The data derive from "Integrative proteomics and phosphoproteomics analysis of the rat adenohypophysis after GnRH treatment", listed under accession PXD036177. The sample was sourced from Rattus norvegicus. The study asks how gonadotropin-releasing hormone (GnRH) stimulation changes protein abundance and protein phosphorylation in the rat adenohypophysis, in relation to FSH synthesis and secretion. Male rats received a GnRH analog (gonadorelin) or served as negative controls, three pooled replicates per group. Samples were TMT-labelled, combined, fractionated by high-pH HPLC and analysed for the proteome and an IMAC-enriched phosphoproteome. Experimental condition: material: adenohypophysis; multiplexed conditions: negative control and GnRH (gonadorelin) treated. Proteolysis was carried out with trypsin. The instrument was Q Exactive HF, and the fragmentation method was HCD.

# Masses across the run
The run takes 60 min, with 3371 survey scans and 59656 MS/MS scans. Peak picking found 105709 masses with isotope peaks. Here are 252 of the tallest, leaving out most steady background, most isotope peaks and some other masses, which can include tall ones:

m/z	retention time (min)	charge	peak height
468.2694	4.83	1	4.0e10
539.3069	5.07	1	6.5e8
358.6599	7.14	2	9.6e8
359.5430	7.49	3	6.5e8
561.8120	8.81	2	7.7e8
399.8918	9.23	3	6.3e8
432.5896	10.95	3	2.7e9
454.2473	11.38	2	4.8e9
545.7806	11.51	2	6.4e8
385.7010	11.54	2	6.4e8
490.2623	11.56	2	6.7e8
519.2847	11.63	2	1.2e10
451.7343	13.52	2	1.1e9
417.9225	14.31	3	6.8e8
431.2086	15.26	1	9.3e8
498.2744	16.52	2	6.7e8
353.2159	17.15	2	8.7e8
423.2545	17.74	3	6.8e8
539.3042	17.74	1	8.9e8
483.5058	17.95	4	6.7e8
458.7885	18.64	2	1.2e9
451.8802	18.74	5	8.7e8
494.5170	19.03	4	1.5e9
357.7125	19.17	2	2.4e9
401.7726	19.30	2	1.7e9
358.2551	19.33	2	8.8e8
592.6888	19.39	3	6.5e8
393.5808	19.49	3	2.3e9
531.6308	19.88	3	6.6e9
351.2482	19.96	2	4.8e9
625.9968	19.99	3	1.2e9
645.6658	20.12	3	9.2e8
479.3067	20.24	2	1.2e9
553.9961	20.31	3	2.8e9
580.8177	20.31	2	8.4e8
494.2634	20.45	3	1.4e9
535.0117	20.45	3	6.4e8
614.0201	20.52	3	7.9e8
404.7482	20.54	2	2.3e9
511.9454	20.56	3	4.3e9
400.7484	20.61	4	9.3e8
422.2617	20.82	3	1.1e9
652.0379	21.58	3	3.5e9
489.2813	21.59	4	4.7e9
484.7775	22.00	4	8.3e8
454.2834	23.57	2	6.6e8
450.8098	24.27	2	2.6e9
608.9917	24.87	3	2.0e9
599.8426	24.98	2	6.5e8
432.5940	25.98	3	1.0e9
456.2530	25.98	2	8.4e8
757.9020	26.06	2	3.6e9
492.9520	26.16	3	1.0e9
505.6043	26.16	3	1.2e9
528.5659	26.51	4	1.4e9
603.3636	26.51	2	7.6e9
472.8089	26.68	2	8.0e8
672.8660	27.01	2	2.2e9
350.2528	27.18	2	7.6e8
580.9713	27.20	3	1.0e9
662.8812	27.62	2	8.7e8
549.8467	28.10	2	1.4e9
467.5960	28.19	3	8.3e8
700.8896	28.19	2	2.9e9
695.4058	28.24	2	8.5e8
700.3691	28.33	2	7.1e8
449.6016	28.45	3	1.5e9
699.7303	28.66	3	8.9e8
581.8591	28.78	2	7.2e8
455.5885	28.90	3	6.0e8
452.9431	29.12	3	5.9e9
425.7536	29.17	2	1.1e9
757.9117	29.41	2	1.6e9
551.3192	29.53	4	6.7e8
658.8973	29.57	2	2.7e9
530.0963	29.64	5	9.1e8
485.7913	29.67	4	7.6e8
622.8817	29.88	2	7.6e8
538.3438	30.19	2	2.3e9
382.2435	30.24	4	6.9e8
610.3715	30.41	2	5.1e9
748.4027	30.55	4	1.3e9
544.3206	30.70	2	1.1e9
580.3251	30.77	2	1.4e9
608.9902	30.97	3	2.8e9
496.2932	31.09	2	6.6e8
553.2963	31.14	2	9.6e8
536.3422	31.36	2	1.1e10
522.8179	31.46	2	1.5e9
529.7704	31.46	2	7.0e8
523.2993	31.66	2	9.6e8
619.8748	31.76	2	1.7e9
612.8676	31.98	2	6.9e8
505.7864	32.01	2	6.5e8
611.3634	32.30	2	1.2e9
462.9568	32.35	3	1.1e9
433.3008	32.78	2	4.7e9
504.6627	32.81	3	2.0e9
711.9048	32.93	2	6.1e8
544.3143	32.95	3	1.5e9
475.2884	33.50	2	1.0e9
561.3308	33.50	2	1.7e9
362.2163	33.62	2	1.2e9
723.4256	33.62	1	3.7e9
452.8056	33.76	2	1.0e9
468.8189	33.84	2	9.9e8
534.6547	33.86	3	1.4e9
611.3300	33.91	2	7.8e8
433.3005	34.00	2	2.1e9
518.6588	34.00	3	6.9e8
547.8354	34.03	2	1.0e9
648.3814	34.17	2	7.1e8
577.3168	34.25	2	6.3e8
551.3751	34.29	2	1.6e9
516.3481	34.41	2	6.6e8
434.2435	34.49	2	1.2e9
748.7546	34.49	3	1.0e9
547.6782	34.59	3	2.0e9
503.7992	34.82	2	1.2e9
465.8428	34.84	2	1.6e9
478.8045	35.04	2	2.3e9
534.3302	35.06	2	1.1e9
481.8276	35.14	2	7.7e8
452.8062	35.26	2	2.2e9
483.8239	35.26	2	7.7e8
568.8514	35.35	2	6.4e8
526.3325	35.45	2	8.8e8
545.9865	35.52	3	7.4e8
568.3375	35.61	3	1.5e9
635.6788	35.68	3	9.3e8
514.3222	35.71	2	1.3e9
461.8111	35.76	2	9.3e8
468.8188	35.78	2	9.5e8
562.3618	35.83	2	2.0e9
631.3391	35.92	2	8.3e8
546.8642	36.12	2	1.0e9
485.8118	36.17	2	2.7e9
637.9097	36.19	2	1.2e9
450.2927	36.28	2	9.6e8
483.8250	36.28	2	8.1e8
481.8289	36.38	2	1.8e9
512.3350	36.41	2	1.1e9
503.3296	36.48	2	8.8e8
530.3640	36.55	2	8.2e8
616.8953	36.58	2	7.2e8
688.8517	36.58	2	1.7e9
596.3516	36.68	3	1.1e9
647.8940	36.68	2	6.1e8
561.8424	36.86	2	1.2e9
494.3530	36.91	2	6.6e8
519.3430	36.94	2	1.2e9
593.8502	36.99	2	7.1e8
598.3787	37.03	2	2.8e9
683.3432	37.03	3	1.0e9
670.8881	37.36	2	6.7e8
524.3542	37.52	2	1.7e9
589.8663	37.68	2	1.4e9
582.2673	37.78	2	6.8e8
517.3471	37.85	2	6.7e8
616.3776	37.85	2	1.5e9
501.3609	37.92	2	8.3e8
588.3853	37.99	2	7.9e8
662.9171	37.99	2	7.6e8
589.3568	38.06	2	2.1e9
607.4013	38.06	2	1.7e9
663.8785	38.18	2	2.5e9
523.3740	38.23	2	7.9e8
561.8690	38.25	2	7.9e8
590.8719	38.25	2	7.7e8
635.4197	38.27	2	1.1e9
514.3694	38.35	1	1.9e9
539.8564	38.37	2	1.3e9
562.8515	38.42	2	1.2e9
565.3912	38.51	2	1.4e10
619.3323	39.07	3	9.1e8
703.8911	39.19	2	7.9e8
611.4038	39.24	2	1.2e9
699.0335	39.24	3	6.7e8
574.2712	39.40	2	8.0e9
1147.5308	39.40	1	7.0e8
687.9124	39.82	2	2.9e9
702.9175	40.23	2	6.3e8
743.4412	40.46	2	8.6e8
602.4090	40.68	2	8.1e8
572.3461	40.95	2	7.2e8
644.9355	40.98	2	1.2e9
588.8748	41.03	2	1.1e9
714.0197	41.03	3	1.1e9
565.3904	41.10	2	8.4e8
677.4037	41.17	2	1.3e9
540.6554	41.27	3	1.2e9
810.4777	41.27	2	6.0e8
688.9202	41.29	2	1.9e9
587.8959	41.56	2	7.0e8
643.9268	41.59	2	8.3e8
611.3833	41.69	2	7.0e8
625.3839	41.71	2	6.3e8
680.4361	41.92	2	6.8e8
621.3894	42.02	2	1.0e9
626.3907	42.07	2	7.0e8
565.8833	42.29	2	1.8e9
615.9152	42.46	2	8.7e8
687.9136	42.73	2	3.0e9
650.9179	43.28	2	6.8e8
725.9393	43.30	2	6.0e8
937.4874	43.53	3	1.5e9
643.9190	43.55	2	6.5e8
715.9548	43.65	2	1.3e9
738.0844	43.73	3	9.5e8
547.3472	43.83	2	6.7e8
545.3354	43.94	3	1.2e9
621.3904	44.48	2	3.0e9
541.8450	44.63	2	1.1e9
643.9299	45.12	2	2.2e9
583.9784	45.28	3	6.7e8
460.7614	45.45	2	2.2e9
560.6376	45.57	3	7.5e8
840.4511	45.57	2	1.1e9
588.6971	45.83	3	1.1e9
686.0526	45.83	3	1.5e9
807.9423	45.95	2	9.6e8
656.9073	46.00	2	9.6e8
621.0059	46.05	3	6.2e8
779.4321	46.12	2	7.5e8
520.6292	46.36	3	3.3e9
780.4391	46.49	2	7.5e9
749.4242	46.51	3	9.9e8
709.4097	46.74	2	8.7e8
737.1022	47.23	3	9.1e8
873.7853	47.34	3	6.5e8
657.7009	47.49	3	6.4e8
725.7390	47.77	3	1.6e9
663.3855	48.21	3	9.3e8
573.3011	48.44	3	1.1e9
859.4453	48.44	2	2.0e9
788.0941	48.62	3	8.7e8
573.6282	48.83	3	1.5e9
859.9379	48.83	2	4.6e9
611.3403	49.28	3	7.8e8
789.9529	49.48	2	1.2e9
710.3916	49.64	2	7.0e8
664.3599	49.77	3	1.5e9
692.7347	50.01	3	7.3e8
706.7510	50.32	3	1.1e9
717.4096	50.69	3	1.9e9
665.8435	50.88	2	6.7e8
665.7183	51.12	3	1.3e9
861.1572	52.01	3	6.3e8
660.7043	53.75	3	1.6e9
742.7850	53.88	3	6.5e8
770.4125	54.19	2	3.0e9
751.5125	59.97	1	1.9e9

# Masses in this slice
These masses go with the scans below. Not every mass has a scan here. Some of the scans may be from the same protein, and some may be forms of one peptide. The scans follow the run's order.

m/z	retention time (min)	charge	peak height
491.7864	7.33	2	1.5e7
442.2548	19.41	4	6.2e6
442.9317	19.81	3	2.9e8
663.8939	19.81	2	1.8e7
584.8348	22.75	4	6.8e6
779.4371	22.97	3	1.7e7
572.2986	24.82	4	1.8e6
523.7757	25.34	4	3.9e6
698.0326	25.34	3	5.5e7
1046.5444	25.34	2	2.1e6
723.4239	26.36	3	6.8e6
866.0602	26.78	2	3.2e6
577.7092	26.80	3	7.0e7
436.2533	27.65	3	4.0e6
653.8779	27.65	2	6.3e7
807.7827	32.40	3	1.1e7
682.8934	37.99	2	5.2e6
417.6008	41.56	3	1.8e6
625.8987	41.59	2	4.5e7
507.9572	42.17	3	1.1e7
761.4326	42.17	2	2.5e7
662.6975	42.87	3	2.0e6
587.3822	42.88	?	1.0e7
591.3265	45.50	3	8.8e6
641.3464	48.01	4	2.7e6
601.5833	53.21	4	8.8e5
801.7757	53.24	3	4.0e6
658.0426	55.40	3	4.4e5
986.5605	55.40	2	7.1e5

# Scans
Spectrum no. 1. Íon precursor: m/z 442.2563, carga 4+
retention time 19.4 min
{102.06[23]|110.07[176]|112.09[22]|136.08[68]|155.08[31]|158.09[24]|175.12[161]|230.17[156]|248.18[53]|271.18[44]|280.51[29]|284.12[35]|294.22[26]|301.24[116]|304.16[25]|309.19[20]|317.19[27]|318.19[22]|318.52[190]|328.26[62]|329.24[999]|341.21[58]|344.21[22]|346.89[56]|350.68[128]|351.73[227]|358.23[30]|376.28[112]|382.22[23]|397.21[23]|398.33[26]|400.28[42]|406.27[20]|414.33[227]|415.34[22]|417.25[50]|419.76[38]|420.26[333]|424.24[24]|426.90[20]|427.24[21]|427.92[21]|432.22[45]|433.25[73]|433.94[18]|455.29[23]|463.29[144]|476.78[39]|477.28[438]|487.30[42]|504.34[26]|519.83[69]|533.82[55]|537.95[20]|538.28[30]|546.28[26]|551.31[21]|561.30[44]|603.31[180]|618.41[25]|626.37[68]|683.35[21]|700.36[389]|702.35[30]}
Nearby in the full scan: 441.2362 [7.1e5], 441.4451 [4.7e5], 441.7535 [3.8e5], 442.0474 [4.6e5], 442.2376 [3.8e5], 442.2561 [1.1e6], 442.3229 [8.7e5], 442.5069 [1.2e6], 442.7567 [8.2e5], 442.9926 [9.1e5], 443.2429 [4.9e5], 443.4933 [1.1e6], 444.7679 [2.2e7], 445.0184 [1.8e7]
Call: (tmt)-K(tmt)DHNIPGELER (very high, 99%)
Protein: Myosin-10 (Myh10, Q9JLT0)
Peak assignments: 102.06: Imm-E | 110.07: Imm-H | 112.09: Imm-R-NH3 | 155.08: int. PG | 158.09: y1-NH3 | 175.12: y1 | 230.17: tag ion | 280.51: b3³⁺ | 284.12: int. PGE | 294.22: b1²⁺ | 304.16: y2 | 318.52: b4³⁺ | 350.68: y6²⁺ | 351.73: b2²⁺ | 397.21: int. IPGE | 417.25: y3 | 420.26: b3²⁺ | 477.28: b4²⁺ | 533.82: b5²⁺ | 546.28: y4 | 603.31: y5 | 700.36: y6

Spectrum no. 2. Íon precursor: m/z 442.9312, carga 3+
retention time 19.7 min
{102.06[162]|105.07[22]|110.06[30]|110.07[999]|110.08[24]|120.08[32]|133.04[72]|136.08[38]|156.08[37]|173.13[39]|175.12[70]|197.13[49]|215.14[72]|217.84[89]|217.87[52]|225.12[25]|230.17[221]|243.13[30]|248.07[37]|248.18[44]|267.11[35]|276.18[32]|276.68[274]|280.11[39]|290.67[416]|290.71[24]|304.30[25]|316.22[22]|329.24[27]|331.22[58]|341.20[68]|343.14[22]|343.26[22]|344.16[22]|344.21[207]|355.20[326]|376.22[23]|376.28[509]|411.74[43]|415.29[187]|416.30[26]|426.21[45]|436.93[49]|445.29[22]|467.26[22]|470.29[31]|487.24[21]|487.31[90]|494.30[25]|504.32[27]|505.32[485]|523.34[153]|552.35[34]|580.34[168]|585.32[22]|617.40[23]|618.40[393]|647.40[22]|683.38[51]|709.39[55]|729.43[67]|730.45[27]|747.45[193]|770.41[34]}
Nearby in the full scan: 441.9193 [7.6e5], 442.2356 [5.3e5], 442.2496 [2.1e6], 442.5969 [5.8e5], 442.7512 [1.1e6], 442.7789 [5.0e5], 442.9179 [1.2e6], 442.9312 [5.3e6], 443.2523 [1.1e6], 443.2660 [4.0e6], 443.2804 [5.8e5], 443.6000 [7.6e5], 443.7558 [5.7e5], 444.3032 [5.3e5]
Call: (tmt)-NVHELEK(tmt) (very high, 98%)
Protein: Myosin-10 (Myh10, Q9JLT0) (or a close relative)
Peak assignments: 102.06: Imm-E | 110.07: Imm-H | 215.14: int. EL-CO | 225.12: int. EL-H2O | 230.17: tag ion | 243.13: int. EL | 267.11: int. HE | 290.67: b3²⁺ | 316.22: a1 | 344.21: b1 | 355.20: b4²⁺ | 376.28: y1 | 411.74: b5²⁺ | 415.29: a2 | 436.93: p-H2O³⁺ | 487.31: y2-H2O | 505.32: y2 | 552.35: a3 | 580.34: b3 | 618.40: y3 | 709.39: b4 | 729.43: y4-H2O | 747.45: y4

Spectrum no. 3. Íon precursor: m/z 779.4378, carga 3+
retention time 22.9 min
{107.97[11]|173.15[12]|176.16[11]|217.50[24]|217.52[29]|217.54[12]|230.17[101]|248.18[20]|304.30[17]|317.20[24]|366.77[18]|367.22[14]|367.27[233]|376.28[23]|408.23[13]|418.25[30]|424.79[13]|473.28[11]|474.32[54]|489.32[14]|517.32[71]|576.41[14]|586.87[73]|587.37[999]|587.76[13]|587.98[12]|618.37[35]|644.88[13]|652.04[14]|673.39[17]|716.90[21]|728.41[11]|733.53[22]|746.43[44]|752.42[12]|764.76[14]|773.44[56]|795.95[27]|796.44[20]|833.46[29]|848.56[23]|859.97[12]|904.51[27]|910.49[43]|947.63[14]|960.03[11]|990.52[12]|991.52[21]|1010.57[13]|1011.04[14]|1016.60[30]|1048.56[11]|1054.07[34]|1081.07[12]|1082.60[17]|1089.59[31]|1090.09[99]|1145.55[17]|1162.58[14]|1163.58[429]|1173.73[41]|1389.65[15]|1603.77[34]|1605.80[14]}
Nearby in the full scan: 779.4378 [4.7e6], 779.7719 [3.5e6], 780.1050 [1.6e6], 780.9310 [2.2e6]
Call: (tmt)-STVTQSASGDPEVDK(tmt)K(tmt) (very high, 99%)
Protein: Eukaryotic translation initiation factor 2A (Eif2a, A0A8I6GH40)
Peak assignments: 230.17: tag ion | 317.20: b1 | 367.27: y2²⁺ | 376.28: y1 | 418.25: b2 | 424.79: y3²⁺ | 474.32: y4²⁺ | 489.32: a3 | 517.32: b3 | 587.37: y6²⁺ | 618.37: b4 | 644.88: y7²⁺ | 673.39: y8²⁺ | 716.90: y9²⁺ | 728.41: b5-H2O | 733.53: y2 | 746.43: b5 | 752.42: y10²⁺ | 773.44: p-H2O³⁺ | 795.95: y11²⁺ | 833.46: b6 | 848.56: y3 | 859.97: y12²⁺ | 904.51: b7 | 910.49: y13²⁺ | 947.63: y4 | 960.03: y14²⁺ | 991.52: b8 | 1048.56: b9 | 1145.55: b10-H2O | 1163.58: b10 | 1173.73: y6 | 1389.65: b12 | 1603.77: b14

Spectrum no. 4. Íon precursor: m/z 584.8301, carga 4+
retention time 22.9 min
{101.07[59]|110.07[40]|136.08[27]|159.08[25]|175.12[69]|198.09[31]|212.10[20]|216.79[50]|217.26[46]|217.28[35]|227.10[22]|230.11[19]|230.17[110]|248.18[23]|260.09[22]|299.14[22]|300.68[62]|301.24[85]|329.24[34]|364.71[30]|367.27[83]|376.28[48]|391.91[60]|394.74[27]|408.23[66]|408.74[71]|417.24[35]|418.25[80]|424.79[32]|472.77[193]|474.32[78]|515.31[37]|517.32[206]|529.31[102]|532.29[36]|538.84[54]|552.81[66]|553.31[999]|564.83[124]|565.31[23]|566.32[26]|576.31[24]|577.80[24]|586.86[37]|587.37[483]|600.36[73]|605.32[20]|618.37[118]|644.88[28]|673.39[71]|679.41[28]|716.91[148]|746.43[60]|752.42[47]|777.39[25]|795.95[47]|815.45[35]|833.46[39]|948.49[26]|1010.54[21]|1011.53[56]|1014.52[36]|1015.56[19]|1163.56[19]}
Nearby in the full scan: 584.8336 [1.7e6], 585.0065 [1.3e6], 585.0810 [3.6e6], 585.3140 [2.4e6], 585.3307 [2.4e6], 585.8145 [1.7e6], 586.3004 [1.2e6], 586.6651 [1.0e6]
The same neutral mass as scan 3, at another charge and at about the same time. Shared peaks include scan 3's y3²⁺, y4²⁺, y6²⁺, y7²⁺, y8²⁺, y9²⁺, y10²⁺ and y11²⁺.
Call: (tmt)-STVTQSASGDPEVDK(tmt)K(tmt) (very high, 99%)
Protein: Eukaryotic translation initiation factor 2A (Eif2a, A0A8I6GH40)
Peak assignments: 101.07: Imm-Q | 230.17: tag ion | 260.09: int. SGD | 367.27: y2²⁺ | 376.28: y1 | 391.91: y6³⁺ | 418.25: b2 | 424.79: y3²⁺ | 474.32: y4²⁺ | 517.32: b3 | 538.84: y5²⁺ | 587.37: y6²⁺ | 600.36: b4-H2O | 618.37: b4 | 644.88: y7²⁺ | 673.39: y8²⁺ | 716.91: y9²⁺ | 746.43: b5 | 752.42: y10²⁺ | 795.95: y11²⁺ | 815.45: b6-H2O | 833.46: b6

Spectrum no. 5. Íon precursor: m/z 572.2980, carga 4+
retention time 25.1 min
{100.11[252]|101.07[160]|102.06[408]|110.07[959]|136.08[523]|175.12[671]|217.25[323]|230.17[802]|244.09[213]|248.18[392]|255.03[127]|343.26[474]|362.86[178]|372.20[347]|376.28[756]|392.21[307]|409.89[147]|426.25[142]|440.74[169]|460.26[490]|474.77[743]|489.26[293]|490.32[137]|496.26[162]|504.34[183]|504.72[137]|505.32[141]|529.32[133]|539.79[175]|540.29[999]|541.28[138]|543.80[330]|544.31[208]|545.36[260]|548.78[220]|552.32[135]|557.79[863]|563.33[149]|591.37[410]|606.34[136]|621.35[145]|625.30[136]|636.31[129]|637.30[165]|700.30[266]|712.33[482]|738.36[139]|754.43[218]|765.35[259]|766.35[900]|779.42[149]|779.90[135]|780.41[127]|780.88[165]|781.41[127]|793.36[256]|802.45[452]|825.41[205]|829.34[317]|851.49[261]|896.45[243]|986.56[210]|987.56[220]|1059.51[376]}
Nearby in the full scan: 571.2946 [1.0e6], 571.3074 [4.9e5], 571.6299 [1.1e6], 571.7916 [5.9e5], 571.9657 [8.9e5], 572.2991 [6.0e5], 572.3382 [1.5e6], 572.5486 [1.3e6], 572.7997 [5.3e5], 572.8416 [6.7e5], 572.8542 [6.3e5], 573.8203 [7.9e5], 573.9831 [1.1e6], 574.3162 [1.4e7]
Call: (tmt)-RHEMPPHIYAISESAYR (very high, 99%)
Protein: a variant or close relative of Myosin-10 (Myh10, Q9JLT0)
Peak assignments: 102.06: Imm-E | 110.07: Imm-H | 136.08: Imm-Y | 175.12: y1 | 230.17: tag ion | 372.20: b7³⁺ | 392.21: b4²⁺ | 409.89: b8³⁺ | 440.74: b5²⁺ | 489.26: b6²⁺ | 496.26: y4 | 505.32: b2-H2O | 548.78: b7-H2O²⁺ | 557.79: b7²⁺ | 625.30: y5 | 712.33: y6 | 779.42: b11-NH3²⁺ | 825.41: y7 | 896.45: y8 | 1059.51: y9

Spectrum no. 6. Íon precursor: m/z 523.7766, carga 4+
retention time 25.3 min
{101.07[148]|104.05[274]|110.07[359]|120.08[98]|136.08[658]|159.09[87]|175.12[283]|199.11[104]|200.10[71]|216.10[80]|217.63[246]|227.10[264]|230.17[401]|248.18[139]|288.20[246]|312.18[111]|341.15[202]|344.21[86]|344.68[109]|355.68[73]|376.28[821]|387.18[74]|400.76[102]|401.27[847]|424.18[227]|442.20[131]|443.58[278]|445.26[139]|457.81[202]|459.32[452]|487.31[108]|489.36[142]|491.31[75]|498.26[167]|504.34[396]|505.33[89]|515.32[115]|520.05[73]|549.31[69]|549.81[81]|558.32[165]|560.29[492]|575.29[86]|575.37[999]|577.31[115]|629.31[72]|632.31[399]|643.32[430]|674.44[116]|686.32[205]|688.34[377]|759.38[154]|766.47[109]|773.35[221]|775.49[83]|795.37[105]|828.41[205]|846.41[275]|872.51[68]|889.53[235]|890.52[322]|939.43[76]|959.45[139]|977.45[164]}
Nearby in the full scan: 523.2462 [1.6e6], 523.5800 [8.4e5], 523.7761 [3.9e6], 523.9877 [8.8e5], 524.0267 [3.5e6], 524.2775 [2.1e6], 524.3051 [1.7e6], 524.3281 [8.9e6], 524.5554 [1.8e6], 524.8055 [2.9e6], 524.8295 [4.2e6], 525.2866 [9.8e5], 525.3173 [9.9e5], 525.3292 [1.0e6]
Call: (tmt)-NTDQASMPENTVAQK(tmt) (very high, 99%)
Protein: Myosin-10 (Myh10, Q9JLT0)
Peak assignments: 101.07: Imm-Q | 104.05: Imm-M | 230.17: tag ion | 341.15: int. PEN | 344.21: b1 | 376.28: y1 | 442.20: int. PENT | 445.26: b2 | 487.31: y2-NH3 | 504.34: y2 | 549.31: y8-H2O²⁺ | 549.81: y8-NH3²⁺ | 558.32: y8²⁺ | 560.29: b3 | 575.37: y3 | 674.44: y4 | 688.34: b4 | 759.38: b5 | 775.49: y5 | 828.41: b6-H2O | 846.41: b6 | 872.51: y6-NH3 | 889.53: y6 | 959.45: b7-H2O | 977.45: b7

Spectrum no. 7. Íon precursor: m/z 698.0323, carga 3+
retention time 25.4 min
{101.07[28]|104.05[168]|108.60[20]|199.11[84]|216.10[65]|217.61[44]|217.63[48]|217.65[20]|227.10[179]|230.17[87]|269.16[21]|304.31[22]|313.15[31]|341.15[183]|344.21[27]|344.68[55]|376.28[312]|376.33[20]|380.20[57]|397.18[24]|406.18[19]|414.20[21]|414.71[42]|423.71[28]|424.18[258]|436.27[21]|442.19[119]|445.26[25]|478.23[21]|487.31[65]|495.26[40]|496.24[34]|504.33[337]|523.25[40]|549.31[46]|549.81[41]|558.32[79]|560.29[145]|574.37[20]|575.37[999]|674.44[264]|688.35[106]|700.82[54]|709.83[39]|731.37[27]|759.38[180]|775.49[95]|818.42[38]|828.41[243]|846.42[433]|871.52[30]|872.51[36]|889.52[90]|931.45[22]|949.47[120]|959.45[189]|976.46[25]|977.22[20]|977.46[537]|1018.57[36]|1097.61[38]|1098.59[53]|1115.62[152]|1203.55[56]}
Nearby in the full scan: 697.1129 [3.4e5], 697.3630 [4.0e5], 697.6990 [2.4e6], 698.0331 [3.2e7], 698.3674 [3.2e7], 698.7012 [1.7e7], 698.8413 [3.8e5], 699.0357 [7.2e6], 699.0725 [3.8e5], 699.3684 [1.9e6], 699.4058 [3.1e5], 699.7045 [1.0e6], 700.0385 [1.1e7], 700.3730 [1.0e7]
The same neutral mass as scan 6, in a different charge state and at about the same time. Recurring here: that scan's b7, y1, y2, y3, y4, y5, y6 and y8²⁺.
Call: (tmt)-NTDQASMPENTVAQK(tmt) (very high, 99%)
Protein: Myosin-10 (Myh10, Q9JLT0)
Peak assignments: 101.07: Imm-Q | 104.05: Imm-M | 199.11: int. PE-CO | 216.10: int. NT | 227.10: int. PE | 230.17: tag ion | 341.15: int. PEN | 344.21: b1 | 376.28: y1 | 436.27: y6-H2O²⁺ | 442.19: int. PENT | 445.26: b2 | 487.31: y2-NH3 | 504.33: y2 | 549.31: y8-H2O²⁺ | 549.81: y8-NH3²⁺ | 558.32: y8²⁺ | 560.29: b3 | 575.37: y3 | 674.44: y4 | 688.35: b4 | 759.38: b5 | 775.49: y5 | 818.42: a6 | 828.41: b6-H2O | 846.42: b6 | 871.52: y6-H2O | 889.52: y6 | 949.47: a7 | 959.45: b7-H2O | 977.46: b7 | 1018.57: y7 | 1097.61: y8-H2O | 1098.59: y8-NH3 | 1115.62: y8 | 1203.55: b9

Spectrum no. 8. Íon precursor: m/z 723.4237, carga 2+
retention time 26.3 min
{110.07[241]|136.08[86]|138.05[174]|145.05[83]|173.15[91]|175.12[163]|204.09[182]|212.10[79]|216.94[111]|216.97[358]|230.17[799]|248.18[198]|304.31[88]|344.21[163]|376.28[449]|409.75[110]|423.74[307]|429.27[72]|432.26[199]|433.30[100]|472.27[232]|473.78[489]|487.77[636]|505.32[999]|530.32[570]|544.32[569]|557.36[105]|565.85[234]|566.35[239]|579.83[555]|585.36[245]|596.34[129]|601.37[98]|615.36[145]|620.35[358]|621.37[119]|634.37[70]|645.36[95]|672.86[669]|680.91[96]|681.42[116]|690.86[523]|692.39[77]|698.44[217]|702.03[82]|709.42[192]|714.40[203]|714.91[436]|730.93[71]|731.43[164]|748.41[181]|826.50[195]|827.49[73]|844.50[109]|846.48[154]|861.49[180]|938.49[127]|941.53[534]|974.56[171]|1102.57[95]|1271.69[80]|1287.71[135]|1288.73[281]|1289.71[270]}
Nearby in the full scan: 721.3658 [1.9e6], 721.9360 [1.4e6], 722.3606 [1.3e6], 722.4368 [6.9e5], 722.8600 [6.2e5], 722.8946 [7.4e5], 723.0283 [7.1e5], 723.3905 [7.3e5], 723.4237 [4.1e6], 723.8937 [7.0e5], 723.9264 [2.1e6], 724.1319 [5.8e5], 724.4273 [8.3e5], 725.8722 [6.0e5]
Call: (tmt)-NQILQN(deam)EK(tmt) (very high, 99%)
Protein: Myosin-10 (Myh10, Q9JLT0)
Peak assignments: 230.17: tag ion | 344.21: b1 | 376.28: y1 | 472.27: b2 | 505.32: y2 | 557.36: a3 | 585.36: b3 | 620.35: y3 | 681.42: b4-NH3 | 698.44: b4 | 714.91: p-NH3²⁺ | 748.41: y4 | 826.50: b5 | 861.49: y5 | 941.53: b6

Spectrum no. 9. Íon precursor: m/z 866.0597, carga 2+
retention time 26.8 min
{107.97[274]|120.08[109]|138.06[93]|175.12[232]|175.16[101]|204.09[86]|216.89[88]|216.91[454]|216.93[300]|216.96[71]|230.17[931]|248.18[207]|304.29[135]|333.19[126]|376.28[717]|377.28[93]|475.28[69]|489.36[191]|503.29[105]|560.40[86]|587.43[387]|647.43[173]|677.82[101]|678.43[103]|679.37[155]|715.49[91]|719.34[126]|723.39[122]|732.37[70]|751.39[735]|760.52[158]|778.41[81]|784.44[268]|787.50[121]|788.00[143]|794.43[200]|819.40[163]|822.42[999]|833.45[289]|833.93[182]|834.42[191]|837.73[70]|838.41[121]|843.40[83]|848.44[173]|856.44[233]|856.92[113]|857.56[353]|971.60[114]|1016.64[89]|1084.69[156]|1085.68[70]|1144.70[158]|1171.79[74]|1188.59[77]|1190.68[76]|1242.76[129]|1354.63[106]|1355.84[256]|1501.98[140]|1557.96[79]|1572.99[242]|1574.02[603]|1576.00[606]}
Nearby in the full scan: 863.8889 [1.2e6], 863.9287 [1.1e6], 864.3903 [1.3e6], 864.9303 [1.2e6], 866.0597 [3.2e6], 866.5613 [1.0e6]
Call: (tmt)-K(tmt)QQQLSALK(tmt) (very high, 99%)
Protein: Myosin-10 (Myh10, Q9JLT0)
Peak assignments: 230.17: tag ion | 376.28: y1 | 489.36: y2 | 560.40: y3 | 587.43: b1 | 647.43: y4 | 678.43: b8²⁺ | 715.49: b2 | 760.52: y5 | 857.56: p-NH3²⁺ | 971.60: b4 | 1016.64: y7 | 1084.69: b5 | 1144.70: y8 | 1242.76: b7 | 1355.84: b8

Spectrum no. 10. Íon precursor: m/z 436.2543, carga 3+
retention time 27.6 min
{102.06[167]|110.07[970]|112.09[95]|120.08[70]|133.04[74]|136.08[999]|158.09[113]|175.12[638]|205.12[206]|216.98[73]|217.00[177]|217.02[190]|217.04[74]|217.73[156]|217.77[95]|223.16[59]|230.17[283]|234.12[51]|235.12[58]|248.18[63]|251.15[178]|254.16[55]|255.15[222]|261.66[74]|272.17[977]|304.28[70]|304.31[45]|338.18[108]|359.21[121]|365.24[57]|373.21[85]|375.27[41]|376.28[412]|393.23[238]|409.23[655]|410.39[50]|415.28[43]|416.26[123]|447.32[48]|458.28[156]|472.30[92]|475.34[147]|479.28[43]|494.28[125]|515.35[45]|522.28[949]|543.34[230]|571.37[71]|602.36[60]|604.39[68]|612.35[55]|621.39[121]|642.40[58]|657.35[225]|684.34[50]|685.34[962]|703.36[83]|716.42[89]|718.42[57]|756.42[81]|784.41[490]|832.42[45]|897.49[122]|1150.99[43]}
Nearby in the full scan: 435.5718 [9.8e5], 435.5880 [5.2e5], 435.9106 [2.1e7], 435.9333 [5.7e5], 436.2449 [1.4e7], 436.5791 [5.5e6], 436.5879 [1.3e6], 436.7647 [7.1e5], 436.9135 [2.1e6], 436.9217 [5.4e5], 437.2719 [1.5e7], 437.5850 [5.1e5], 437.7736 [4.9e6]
Call: (tmt)-ELAC(cam)EVK(tmt) (very high, 99%)
Protein: Myosin-10 (Myh10, Q9JLT0)
Peak assignments: 102.06: Imm-E | 133.04: Imm-C(cam) | 230.17: tag ion | 359.21: b1 | 376.28: y1 | 409.23: y5-H2O²⁺ | 472.30: b2 | 475.34: y2 | 515.35: a3 | 543.34: b3 | 604.39: y3 | 703.36: b4 | 832.42: b5

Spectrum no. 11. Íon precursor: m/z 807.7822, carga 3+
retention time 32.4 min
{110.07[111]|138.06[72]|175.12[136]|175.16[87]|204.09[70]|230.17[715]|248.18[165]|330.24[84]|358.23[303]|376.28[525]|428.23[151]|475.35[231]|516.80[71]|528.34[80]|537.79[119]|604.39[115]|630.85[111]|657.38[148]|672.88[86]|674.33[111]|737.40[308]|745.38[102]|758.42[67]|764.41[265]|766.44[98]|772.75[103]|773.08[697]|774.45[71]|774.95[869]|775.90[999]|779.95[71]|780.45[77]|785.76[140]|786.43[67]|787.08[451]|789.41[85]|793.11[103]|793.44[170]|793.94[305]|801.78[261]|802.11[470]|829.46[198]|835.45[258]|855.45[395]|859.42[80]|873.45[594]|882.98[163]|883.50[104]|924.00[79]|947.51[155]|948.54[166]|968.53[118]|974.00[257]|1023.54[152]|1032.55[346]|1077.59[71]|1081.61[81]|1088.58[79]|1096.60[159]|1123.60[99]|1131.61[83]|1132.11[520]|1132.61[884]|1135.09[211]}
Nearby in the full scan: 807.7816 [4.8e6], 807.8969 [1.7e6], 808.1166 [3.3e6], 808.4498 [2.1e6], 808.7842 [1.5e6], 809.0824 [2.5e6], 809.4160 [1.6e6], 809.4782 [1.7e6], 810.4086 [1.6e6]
Relative to scan 10, the neutral mass is about 1114.58 Da heavier. Recurring here: that scan's y1, y2 and y3.
Call: (tmt)-QGLETDNK(tmt)ELAC(cam)EVK(tmt) (very high, 99%)
Protein: Myosin-10 (Myh10, Q9JLT0)
Peak assignments: 230.17: tag ion | 330.24: a1 | 358.23: b1 | 376.28: y1 | 475.35: y2 | 528.34: b3 | 604.39: y3 | 657.38: b4 | 672.88: b8²⁺ | 737.40: b9²⁺ | 758.42: b5 | 764.41: y4 | 766.44: y9-NH3²⁺ | 774.95: y9²⁺ | 793.94: b10²⁺ | 801.78: p-H2O³⁺ | 802.11: p-NH3³⁺ | 829.46: b11²⁺ | 835.45: y5 | 855.45: b6-H2O | 873.45: b6 | 882.98: y11²⁺ | 947.51: y12²⁺ | 948.54: y6 | 974.00: b13²⁺ | 1023.54: b14²⁺ | 1032.55: y14²⁺ | 1077.59: y7

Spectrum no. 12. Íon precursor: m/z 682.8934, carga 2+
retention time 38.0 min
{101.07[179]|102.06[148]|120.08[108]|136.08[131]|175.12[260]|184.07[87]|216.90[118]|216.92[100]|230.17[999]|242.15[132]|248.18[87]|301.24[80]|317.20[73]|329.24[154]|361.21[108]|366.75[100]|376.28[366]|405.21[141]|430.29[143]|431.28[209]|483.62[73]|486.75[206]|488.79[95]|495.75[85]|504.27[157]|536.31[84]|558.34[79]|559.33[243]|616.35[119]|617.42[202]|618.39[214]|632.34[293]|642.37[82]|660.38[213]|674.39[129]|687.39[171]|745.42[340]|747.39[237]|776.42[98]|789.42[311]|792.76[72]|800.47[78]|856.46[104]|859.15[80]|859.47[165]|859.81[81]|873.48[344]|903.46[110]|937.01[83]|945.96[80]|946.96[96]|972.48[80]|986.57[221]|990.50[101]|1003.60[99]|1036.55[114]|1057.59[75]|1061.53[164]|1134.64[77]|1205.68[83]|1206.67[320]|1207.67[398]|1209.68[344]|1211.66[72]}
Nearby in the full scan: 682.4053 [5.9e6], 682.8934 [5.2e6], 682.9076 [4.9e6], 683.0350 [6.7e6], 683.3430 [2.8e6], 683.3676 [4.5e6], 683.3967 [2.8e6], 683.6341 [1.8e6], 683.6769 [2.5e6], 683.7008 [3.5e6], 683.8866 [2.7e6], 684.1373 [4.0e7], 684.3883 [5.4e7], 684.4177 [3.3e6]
Call: (tmt)-VNC(cam)LLC(cam)K(tmt) (moderate, 65%)
Protein: RanBP-type and C3HC4-type zinc finger-containing protein 1 (Rbck1, Q62921), if the peptide is right
Peak assignments: 230.17: tag ion | 301.24: a1 | 329.24: b1 | 376.28: y1 | 536.31: y2 | 674.39: p-NH3²⁺ | 972.48: b6-NH3 | 1036.55: y6

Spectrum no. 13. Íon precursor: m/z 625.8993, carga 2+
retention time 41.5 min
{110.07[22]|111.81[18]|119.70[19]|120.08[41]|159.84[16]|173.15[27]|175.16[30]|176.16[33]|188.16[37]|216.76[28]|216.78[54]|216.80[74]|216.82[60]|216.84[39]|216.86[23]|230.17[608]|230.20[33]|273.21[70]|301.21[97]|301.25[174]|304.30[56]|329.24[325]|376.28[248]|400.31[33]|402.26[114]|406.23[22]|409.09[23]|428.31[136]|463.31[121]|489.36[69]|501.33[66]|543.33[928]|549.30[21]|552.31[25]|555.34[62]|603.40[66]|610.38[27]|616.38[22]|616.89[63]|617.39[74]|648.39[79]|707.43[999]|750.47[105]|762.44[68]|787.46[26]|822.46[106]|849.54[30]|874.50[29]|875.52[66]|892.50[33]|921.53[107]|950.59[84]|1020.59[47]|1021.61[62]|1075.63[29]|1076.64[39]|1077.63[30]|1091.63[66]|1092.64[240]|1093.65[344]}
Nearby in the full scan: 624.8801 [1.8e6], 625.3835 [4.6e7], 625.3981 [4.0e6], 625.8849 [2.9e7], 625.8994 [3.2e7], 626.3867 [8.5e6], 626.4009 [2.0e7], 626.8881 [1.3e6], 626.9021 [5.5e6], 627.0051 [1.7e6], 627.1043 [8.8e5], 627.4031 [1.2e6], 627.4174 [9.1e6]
Call: (tmt)-ATVFNLK(tmt) (very high, 99%)
Protein: Eukaryotic translation initiation factor 2A (Eif2a, A0A8I6GH40)
Peak assignments: 120.08: Imm-F | 230.17: tag ion | 273.21: a1 | 301.21: b1 | 376.28: y1 | 402.26: b2 | 489.36: y2 | 501.33: b3 | 603.40: y3 | 616.89: p-H2O²⁺ | 617.39: p-NH3²⁺ | 648.39: b4 | 750.47: y4 | 762.44: b5 | 849.54: y5 | 875.52: b6 | 950.59: y6

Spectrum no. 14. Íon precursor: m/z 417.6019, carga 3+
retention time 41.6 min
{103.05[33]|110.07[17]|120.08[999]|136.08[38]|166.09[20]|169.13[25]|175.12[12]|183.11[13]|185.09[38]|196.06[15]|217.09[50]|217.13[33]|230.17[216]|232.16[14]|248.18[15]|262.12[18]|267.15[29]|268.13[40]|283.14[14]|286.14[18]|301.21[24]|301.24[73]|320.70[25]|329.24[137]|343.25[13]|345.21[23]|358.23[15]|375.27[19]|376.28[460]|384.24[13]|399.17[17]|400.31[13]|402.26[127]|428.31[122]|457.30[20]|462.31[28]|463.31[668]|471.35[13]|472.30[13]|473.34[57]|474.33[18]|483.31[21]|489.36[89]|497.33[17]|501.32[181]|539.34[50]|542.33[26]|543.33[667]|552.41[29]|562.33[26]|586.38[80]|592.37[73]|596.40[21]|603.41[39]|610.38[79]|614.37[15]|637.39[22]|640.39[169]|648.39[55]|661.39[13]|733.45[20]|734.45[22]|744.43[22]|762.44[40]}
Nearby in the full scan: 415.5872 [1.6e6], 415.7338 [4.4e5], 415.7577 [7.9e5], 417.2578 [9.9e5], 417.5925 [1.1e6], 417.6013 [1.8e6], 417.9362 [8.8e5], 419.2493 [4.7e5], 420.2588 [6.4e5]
Same neutral mass as scan 13, in a different charge state and at about the same time. Recurring here: scan 13's b1, b2, b3, b4, b5, y1, y2 and y3.
Call: (tmt)-ATVFNLK(tmt) (very high, 99%)
Protein: Eukaryotic translation initiation factor 2A (Eif2a, A0A8I6GH40)
Peak assignments: 120.08: Imm-F | 230.17: tag ion | 262.12: int. FN | 301.21: b1 | 376.28: y1 | 384.24: b2-H2O | 402.26: b2 | 471.35: y2-H2O | 483.31: b3-H2O | 489.36: y2 | 501.32: b3 | 586.38: y3-NH3 | 603.41: y3 | 648.39: b4 | 733.45: y4-NH3 | 762.44: b5

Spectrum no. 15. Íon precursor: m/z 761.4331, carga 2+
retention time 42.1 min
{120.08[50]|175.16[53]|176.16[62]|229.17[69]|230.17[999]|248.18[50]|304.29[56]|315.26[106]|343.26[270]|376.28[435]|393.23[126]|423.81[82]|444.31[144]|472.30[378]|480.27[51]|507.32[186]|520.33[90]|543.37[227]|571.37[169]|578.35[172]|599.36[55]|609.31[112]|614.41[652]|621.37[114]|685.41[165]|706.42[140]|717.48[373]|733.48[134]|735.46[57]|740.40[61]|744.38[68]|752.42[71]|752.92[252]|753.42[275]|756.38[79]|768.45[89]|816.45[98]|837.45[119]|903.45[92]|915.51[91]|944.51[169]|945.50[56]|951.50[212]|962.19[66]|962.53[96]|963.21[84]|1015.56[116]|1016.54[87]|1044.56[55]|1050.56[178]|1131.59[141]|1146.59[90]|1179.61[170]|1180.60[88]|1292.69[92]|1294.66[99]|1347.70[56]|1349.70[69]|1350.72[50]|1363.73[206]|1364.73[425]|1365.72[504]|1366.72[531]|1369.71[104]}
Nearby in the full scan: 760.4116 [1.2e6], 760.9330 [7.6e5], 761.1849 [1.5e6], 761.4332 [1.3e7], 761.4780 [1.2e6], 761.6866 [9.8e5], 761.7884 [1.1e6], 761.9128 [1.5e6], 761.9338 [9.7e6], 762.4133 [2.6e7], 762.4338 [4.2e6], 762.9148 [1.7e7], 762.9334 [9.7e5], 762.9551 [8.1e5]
Call: (tmt)-LEVNMQAMK(tmt) (very high, 99%)
Protein: Myosin-10 (Myh10, Q9JLT0)
Peak assignments: 230.17: tag ion | 315.26: a1 | 343.26: b1 | 376.28: y1 | 444.31: a2 | 472.30: b2 | 507.32: y2 | 543.37: a3 | 571.37: b3 | 578.35: y3 | 685.41: b4 | 706.42: y4 | 752.42: p-H2O²⁺ | 752.92: p-NH3²⁺ | 753.42: p-NH3²⁺ isotope | 816.45: b5 | 837.45: y5 | 944.51: b6 | 951.50: y6 | 1050.56: y7 | 1146.59: b8 | 1179.61: y8
Another precursor seems to contribute: (tmt)-YSEFFTGSK(tmt) [z=2] - 520.33: y3 | 609.31: b3 | 756.38: b4 | 768.45: y5 | 903.45: b5 | 915.51: y6 | 1044.56: y7 | 1131.59: y8

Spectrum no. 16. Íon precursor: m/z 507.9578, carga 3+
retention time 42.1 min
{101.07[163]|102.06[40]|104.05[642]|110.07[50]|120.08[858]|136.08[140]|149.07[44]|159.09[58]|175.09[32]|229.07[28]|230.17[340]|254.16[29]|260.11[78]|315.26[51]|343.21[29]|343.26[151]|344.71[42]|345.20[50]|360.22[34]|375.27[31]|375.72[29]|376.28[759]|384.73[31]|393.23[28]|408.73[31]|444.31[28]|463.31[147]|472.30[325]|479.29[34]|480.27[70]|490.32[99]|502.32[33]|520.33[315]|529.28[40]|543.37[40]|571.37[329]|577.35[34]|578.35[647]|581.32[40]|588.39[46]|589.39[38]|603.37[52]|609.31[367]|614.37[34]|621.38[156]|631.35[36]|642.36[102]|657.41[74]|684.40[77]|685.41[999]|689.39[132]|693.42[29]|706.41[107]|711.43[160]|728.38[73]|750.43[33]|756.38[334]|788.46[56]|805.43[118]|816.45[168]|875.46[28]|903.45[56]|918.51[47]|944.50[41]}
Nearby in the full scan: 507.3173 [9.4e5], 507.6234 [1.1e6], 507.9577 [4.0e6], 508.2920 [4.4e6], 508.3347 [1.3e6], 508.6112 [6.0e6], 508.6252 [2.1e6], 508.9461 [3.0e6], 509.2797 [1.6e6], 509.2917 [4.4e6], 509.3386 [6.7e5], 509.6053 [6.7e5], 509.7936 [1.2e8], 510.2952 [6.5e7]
Same neutral mass as scan 15, at another charge and at about the same time. Shared peaks include that scan's b2, b3, b4, b5, b6, y1, y3 and y4.
Call: (tmt)-LEVNMQAMK(tmt) (very high, 99%)
Protein: Myosin-10 (Myh10, Q9JLT0)
Peak assignments: 101.07: Imm-Q | 102.06: Imm-E | 104.05: Imm-M | 230.17: tag ion | 254.16: y2²⁺ | 260.11: int. MQ | 315.26: a1 | 343.26: b1 | 345.20: y4-NH3²⁺ | 376.28: y1 | 444.31: a2 | 472.30: b2 | 543.37: a3 | 571.37: b3 | 578.35: y3 | 657.41: a4 | 685.41: b4 | 689.39: y4-NH3 | 706.41: y4 | 788.46: a5 | 816.45: b5 | 944.50: b6

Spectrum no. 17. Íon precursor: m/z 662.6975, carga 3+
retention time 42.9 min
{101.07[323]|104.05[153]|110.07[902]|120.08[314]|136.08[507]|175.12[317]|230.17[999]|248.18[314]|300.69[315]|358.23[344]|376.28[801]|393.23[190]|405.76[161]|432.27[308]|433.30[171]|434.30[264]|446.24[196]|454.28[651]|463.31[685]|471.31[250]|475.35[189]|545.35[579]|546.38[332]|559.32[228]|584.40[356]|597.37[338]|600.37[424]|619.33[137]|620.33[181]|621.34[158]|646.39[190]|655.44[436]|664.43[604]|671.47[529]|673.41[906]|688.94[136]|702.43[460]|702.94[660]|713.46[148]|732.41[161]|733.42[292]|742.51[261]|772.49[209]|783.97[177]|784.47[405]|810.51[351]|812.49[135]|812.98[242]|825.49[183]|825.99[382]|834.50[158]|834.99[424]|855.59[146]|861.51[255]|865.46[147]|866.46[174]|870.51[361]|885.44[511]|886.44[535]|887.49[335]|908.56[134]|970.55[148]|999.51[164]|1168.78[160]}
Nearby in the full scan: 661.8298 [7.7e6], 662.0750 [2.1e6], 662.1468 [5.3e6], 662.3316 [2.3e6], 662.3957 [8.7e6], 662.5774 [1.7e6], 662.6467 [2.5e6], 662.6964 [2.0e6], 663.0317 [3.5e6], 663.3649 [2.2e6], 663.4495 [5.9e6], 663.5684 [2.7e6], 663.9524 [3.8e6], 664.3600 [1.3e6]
Call: (tmt)-TTLQVDTLNT(-h2o)ELAAER (low, 55%); (tmt)-TTLQVDTLNTE(-h2o)LAAER (very low, 20%); (tmt)-TTLQVDT(-h2o)LNTELAAER (very low, 15%)
The fragments leave the site open.
Protein: Myosin-10 (Myh10, Q9JLT0)
Peak assignments, taking the likeliest candidate: 101.07: Imm-Q | 175.12: y1 | 230.17: tag ion | 432.27: b2 | 446.24: y4 | 545.35: b3 | 559.32: y5 | 673.41: b4 | 885.44: y8 | 970.55: b7-H2O

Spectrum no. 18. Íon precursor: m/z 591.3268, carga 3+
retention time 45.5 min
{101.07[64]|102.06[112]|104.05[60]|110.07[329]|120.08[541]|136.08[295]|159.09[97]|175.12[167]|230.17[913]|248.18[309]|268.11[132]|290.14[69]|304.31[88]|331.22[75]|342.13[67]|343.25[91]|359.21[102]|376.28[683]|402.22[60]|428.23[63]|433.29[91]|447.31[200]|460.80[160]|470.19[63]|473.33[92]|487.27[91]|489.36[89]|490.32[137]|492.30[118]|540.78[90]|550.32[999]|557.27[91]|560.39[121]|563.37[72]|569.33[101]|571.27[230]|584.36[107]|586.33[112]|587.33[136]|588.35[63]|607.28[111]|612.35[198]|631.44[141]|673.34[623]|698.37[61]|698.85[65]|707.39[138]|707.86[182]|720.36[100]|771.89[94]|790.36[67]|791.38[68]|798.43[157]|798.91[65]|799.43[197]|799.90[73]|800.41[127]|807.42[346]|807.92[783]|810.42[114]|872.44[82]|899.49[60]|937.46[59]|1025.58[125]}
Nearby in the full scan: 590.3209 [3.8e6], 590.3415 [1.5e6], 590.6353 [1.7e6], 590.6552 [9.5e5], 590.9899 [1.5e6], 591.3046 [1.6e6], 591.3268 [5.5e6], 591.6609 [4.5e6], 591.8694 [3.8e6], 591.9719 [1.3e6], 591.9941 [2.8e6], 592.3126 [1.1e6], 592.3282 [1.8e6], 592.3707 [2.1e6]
Call: (tmt)-EQADFAVEALAK(tmt) and a sodium ion in place of a proton (+21.982 Da), position not fixed by the fragments (high, 90%)
Protein: Myosin-10 (Myh10, Q9JLT0)
Peak assignments: 101.07: Imm-Q | 102.06: Imm-E | 120.08: Imm-F | 230.17: tag ion | 331.22: a1 | 359.21: b1 | 376.28: y1 | 447.31: y2 | 487.27: b2 | 550.32: y8²⁺ | 560.39: y3 | 631.44: y4 | 673.34: b4 | 698.37: y11-H2O²⁺ | 707.39: y11²⁺

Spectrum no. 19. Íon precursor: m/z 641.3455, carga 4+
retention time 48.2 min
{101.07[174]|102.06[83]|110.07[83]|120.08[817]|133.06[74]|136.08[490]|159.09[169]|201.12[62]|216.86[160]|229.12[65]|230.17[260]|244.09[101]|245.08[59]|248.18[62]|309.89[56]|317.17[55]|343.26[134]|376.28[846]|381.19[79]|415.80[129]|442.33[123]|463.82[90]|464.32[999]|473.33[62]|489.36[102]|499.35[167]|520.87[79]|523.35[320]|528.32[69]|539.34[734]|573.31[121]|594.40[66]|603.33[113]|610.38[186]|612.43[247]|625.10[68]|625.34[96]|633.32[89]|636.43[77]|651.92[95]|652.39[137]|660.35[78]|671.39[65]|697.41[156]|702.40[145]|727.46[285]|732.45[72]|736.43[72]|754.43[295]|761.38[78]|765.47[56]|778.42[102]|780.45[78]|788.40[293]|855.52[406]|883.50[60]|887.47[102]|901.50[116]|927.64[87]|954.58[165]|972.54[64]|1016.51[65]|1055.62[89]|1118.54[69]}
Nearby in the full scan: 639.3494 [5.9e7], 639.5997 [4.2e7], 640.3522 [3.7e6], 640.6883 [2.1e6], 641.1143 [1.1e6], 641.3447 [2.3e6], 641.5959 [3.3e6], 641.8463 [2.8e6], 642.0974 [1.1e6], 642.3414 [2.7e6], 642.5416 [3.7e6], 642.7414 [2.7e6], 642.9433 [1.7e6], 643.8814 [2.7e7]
Call: (tmt)-IVGLDQVTGM(ox)TETAFGSAYK(tmt) (very high, 99%)
Protein: Myosin-10 (Myh10, Q9JLT0)
Peak assignments: 101.07: Imm-Q | 102.06: Imm-E | 120.08: Imm-F | 136.08: Imm-Y | 201.12: int. VT | 229.12: int. LD | 230.17: tag ion | 244.09: int. DQ | 343.26: b1 | 376.28: y1 | 442.33: b2 | 499.35: b3 | 539.34: y2 | 610.38: y3 | 612.43: b4 | 625.34: p-CH4SO⁴⁺ | 697.41: y4 | 727.46: b5 | 736.43: y5-H2O | 754.43: y5 | 855.52: b6 | 883.50: y6-H2O | 901.50: y6 | 954.58: b7 | 972.54: y7

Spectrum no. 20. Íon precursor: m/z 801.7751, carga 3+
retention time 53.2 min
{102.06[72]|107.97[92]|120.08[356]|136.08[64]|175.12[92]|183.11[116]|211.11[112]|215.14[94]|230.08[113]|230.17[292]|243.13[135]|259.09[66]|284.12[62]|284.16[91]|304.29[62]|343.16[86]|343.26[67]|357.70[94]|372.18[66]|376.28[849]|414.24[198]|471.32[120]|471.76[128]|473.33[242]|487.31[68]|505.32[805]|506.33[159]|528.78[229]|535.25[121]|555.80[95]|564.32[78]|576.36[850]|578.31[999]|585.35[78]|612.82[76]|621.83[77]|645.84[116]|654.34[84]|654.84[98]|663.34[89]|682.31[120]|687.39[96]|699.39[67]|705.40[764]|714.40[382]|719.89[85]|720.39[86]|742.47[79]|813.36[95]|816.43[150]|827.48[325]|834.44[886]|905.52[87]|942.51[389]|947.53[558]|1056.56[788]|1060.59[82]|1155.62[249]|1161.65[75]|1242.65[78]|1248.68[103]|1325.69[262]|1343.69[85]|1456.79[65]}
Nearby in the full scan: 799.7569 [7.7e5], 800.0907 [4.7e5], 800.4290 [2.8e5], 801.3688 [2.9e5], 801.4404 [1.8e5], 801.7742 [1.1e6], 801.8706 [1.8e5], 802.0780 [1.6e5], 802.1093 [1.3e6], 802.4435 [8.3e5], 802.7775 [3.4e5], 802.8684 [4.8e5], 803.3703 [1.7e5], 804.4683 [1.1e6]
Call: (tmt)-LQNELDNVSTLLEEAEK(tmt) (very high, 99%)
Protein: Myosin-10 (Myh10, Q9JLT0)
Peak assignments: 102.06: Imm-E | 215.14: int. TL | 230.08: int. DN | 230.17: tag ion | 243.13: int. EL | 259.09: int. EE | 343.16: int. LDN | 343.26: b1 | 372.18: int. LEE | 376.28: y1 | 471.32: b2 | 487.31: y2-H2O | 505.32: y2 | 576.36: y3 | 585.35: b3 | 687.39: y4-H2O | 705.40: y4 | 714.40: b4 | 816.43: y5-H2O | 827.48: b5 | 834.44: y5 | 942.51: b6 | 947.53: y6 | 1056.56: b7 | 1155.62: b8 | 1242.65: b9 | 1248.68: y9 | 1325.69: b10-H2O | 1343.69: b10 | 1456.79: b11

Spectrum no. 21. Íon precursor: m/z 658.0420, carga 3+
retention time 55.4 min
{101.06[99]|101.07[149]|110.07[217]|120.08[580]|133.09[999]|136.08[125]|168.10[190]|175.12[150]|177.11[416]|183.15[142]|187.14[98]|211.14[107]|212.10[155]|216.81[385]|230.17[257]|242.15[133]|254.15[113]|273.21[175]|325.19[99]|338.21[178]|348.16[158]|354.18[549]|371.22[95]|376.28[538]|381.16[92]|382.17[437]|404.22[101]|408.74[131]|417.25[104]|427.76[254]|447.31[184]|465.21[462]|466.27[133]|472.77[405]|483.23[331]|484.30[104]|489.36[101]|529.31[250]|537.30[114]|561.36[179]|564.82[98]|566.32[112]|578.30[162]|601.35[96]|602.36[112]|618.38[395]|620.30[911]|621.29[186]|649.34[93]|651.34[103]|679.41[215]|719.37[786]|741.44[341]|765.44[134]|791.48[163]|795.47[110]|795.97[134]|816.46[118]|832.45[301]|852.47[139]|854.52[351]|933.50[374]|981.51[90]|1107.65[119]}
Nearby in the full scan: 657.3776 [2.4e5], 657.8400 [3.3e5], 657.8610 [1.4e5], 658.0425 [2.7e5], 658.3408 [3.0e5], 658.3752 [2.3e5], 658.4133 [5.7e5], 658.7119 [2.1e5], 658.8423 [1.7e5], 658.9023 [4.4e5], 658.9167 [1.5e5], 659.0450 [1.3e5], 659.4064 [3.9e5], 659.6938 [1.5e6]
Call: QLLQANPILESFGNAK(tmt) (very high, 99%)
Protein: Myosin-10 (Myh10, Q9JLT0)
Peak assignments: 101.07: a1 | 120.08: Imm-F | 230.17: tag ion | 242.15: b2 | 325.19: int. NPI | 338.21: b3-NH3 | 376.28: y1 | 447.31: y2 | 466.27: b4-NH3 | 537.30: b5-NH3 | 561.36: y3 | 601.35: y4-NH3 | 618.38: y4 | 651.34: b6-NH3 | 765.44: b7 | 852.47: y6 | 981.51: y7

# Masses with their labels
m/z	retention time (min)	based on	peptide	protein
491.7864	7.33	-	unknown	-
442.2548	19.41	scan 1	(tmt)-K(tmt)DHNIPGELER	Myh10
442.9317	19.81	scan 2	(tmt)-NVHELEK(tmt)	Myh10 (or a close relative)
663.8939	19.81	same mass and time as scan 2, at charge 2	(tmt)-NVHELEK(tmt)	Myh10 (or a close relative)
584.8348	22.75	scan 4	(tmt)-STVTQSASGDPEVDK(tmt)K(tmt)	Eif2a
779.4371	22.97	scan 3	(tmt)-STVTQSASGDPEVDK(tmt)K(tmt)	Eif2a
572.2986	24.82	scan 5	(tmt)-RHEMPPHIYAISESAYR	a variant or close relative of Myh10
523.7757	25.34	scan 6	(tmt)-NTDQASMPENTVAQK(tmt)	Myh10
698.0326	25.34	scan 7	(tmt)-NTDQASMPENTVAQK(tmt)	Myh10
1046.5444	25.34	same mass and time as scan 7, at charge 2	(tmt)-NTDQASMPENTVAQK(tmt)	Myh10
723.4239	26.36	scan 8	(tmt)-NQILQN(deam)EK(tmt)	Myh10
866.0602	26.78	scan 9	(tmt)-K(tmt)QQQLSALK(tmt)	Myh10
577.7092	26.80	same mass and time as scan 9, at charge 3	(tmt)-K(tmt)QQQLSALK(tmt)	Myh10
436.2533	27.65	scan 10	(tmt)-ELAC(cam)EVK(tmt)	Myh10
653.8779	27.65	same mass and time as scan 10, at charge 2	(tmt)-ELAC(cam)EVK(tmt)	Myh10
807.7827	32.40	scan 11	(tmt)-QGLETDNK(tmt)ELAC(cam)EVK(tmt)	Myh10
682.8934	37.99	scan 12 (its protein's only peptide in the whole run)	(tmt)-VNC(cam)LLC(cam)K(tmt) (uncertain)	Rbck1, if the peptide is right (rests on one peptide)
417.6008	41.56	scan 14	(tmt)-ATVFNLK(tmt)	Eif2a
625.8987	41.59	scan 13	(tmt)-ATVFNLK(tmt)	Eif2a
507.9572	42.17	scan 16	(tmt)-LEVNMQAMK(tmt)	Myh10
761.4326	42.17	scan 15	(tmt)-LEVNMQAMK(tmt)	Myh10
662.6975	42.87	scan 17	(tmt)-TTLQVDTLNT(-h2o)ELAAER (site uncertain)	Myh10
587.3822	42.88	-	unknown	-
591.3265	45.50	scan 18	(tmt)-EQADFAVEALAK(tmt) plus a sodium ion in place of a proton (+21.982 Da), site not determined	Myh10
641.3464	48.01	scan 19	(tmt)-IVGLDQVTGM(ox)TETAFGSAYK(tmt)	Myh10
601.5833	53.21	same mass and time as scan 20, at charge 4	(tmt)-LQNELDNVSTLLEEAEK(tmt)	Myh10
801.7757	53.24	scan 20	(tmt)-LQNELDNVSTLLEEAEK(tmt)	Myh10
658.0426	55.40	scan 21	QLLQANPILESFGNAK(tmt)	Myh10
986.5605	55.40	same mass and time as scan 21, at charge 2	QLLQANPILESFGNAK(tmt)	Myh10

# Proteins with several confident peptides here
- Scans 1, 2, 5, 6, 7, 8, 9, 10, 11, 15, 16, 17, 18, 19, 20 and 21: 14 peptides of Myosin-10 (Myh10, Q9JLT0) or of its close relatives.
- Scans 3, 4, 13 and 14: 2 peptides of Eukaryotic translation initiation factor 2A (Eif2a, A0A8I6GH40). These scans cover residues 346-352 and 564-579 of its 628 residues.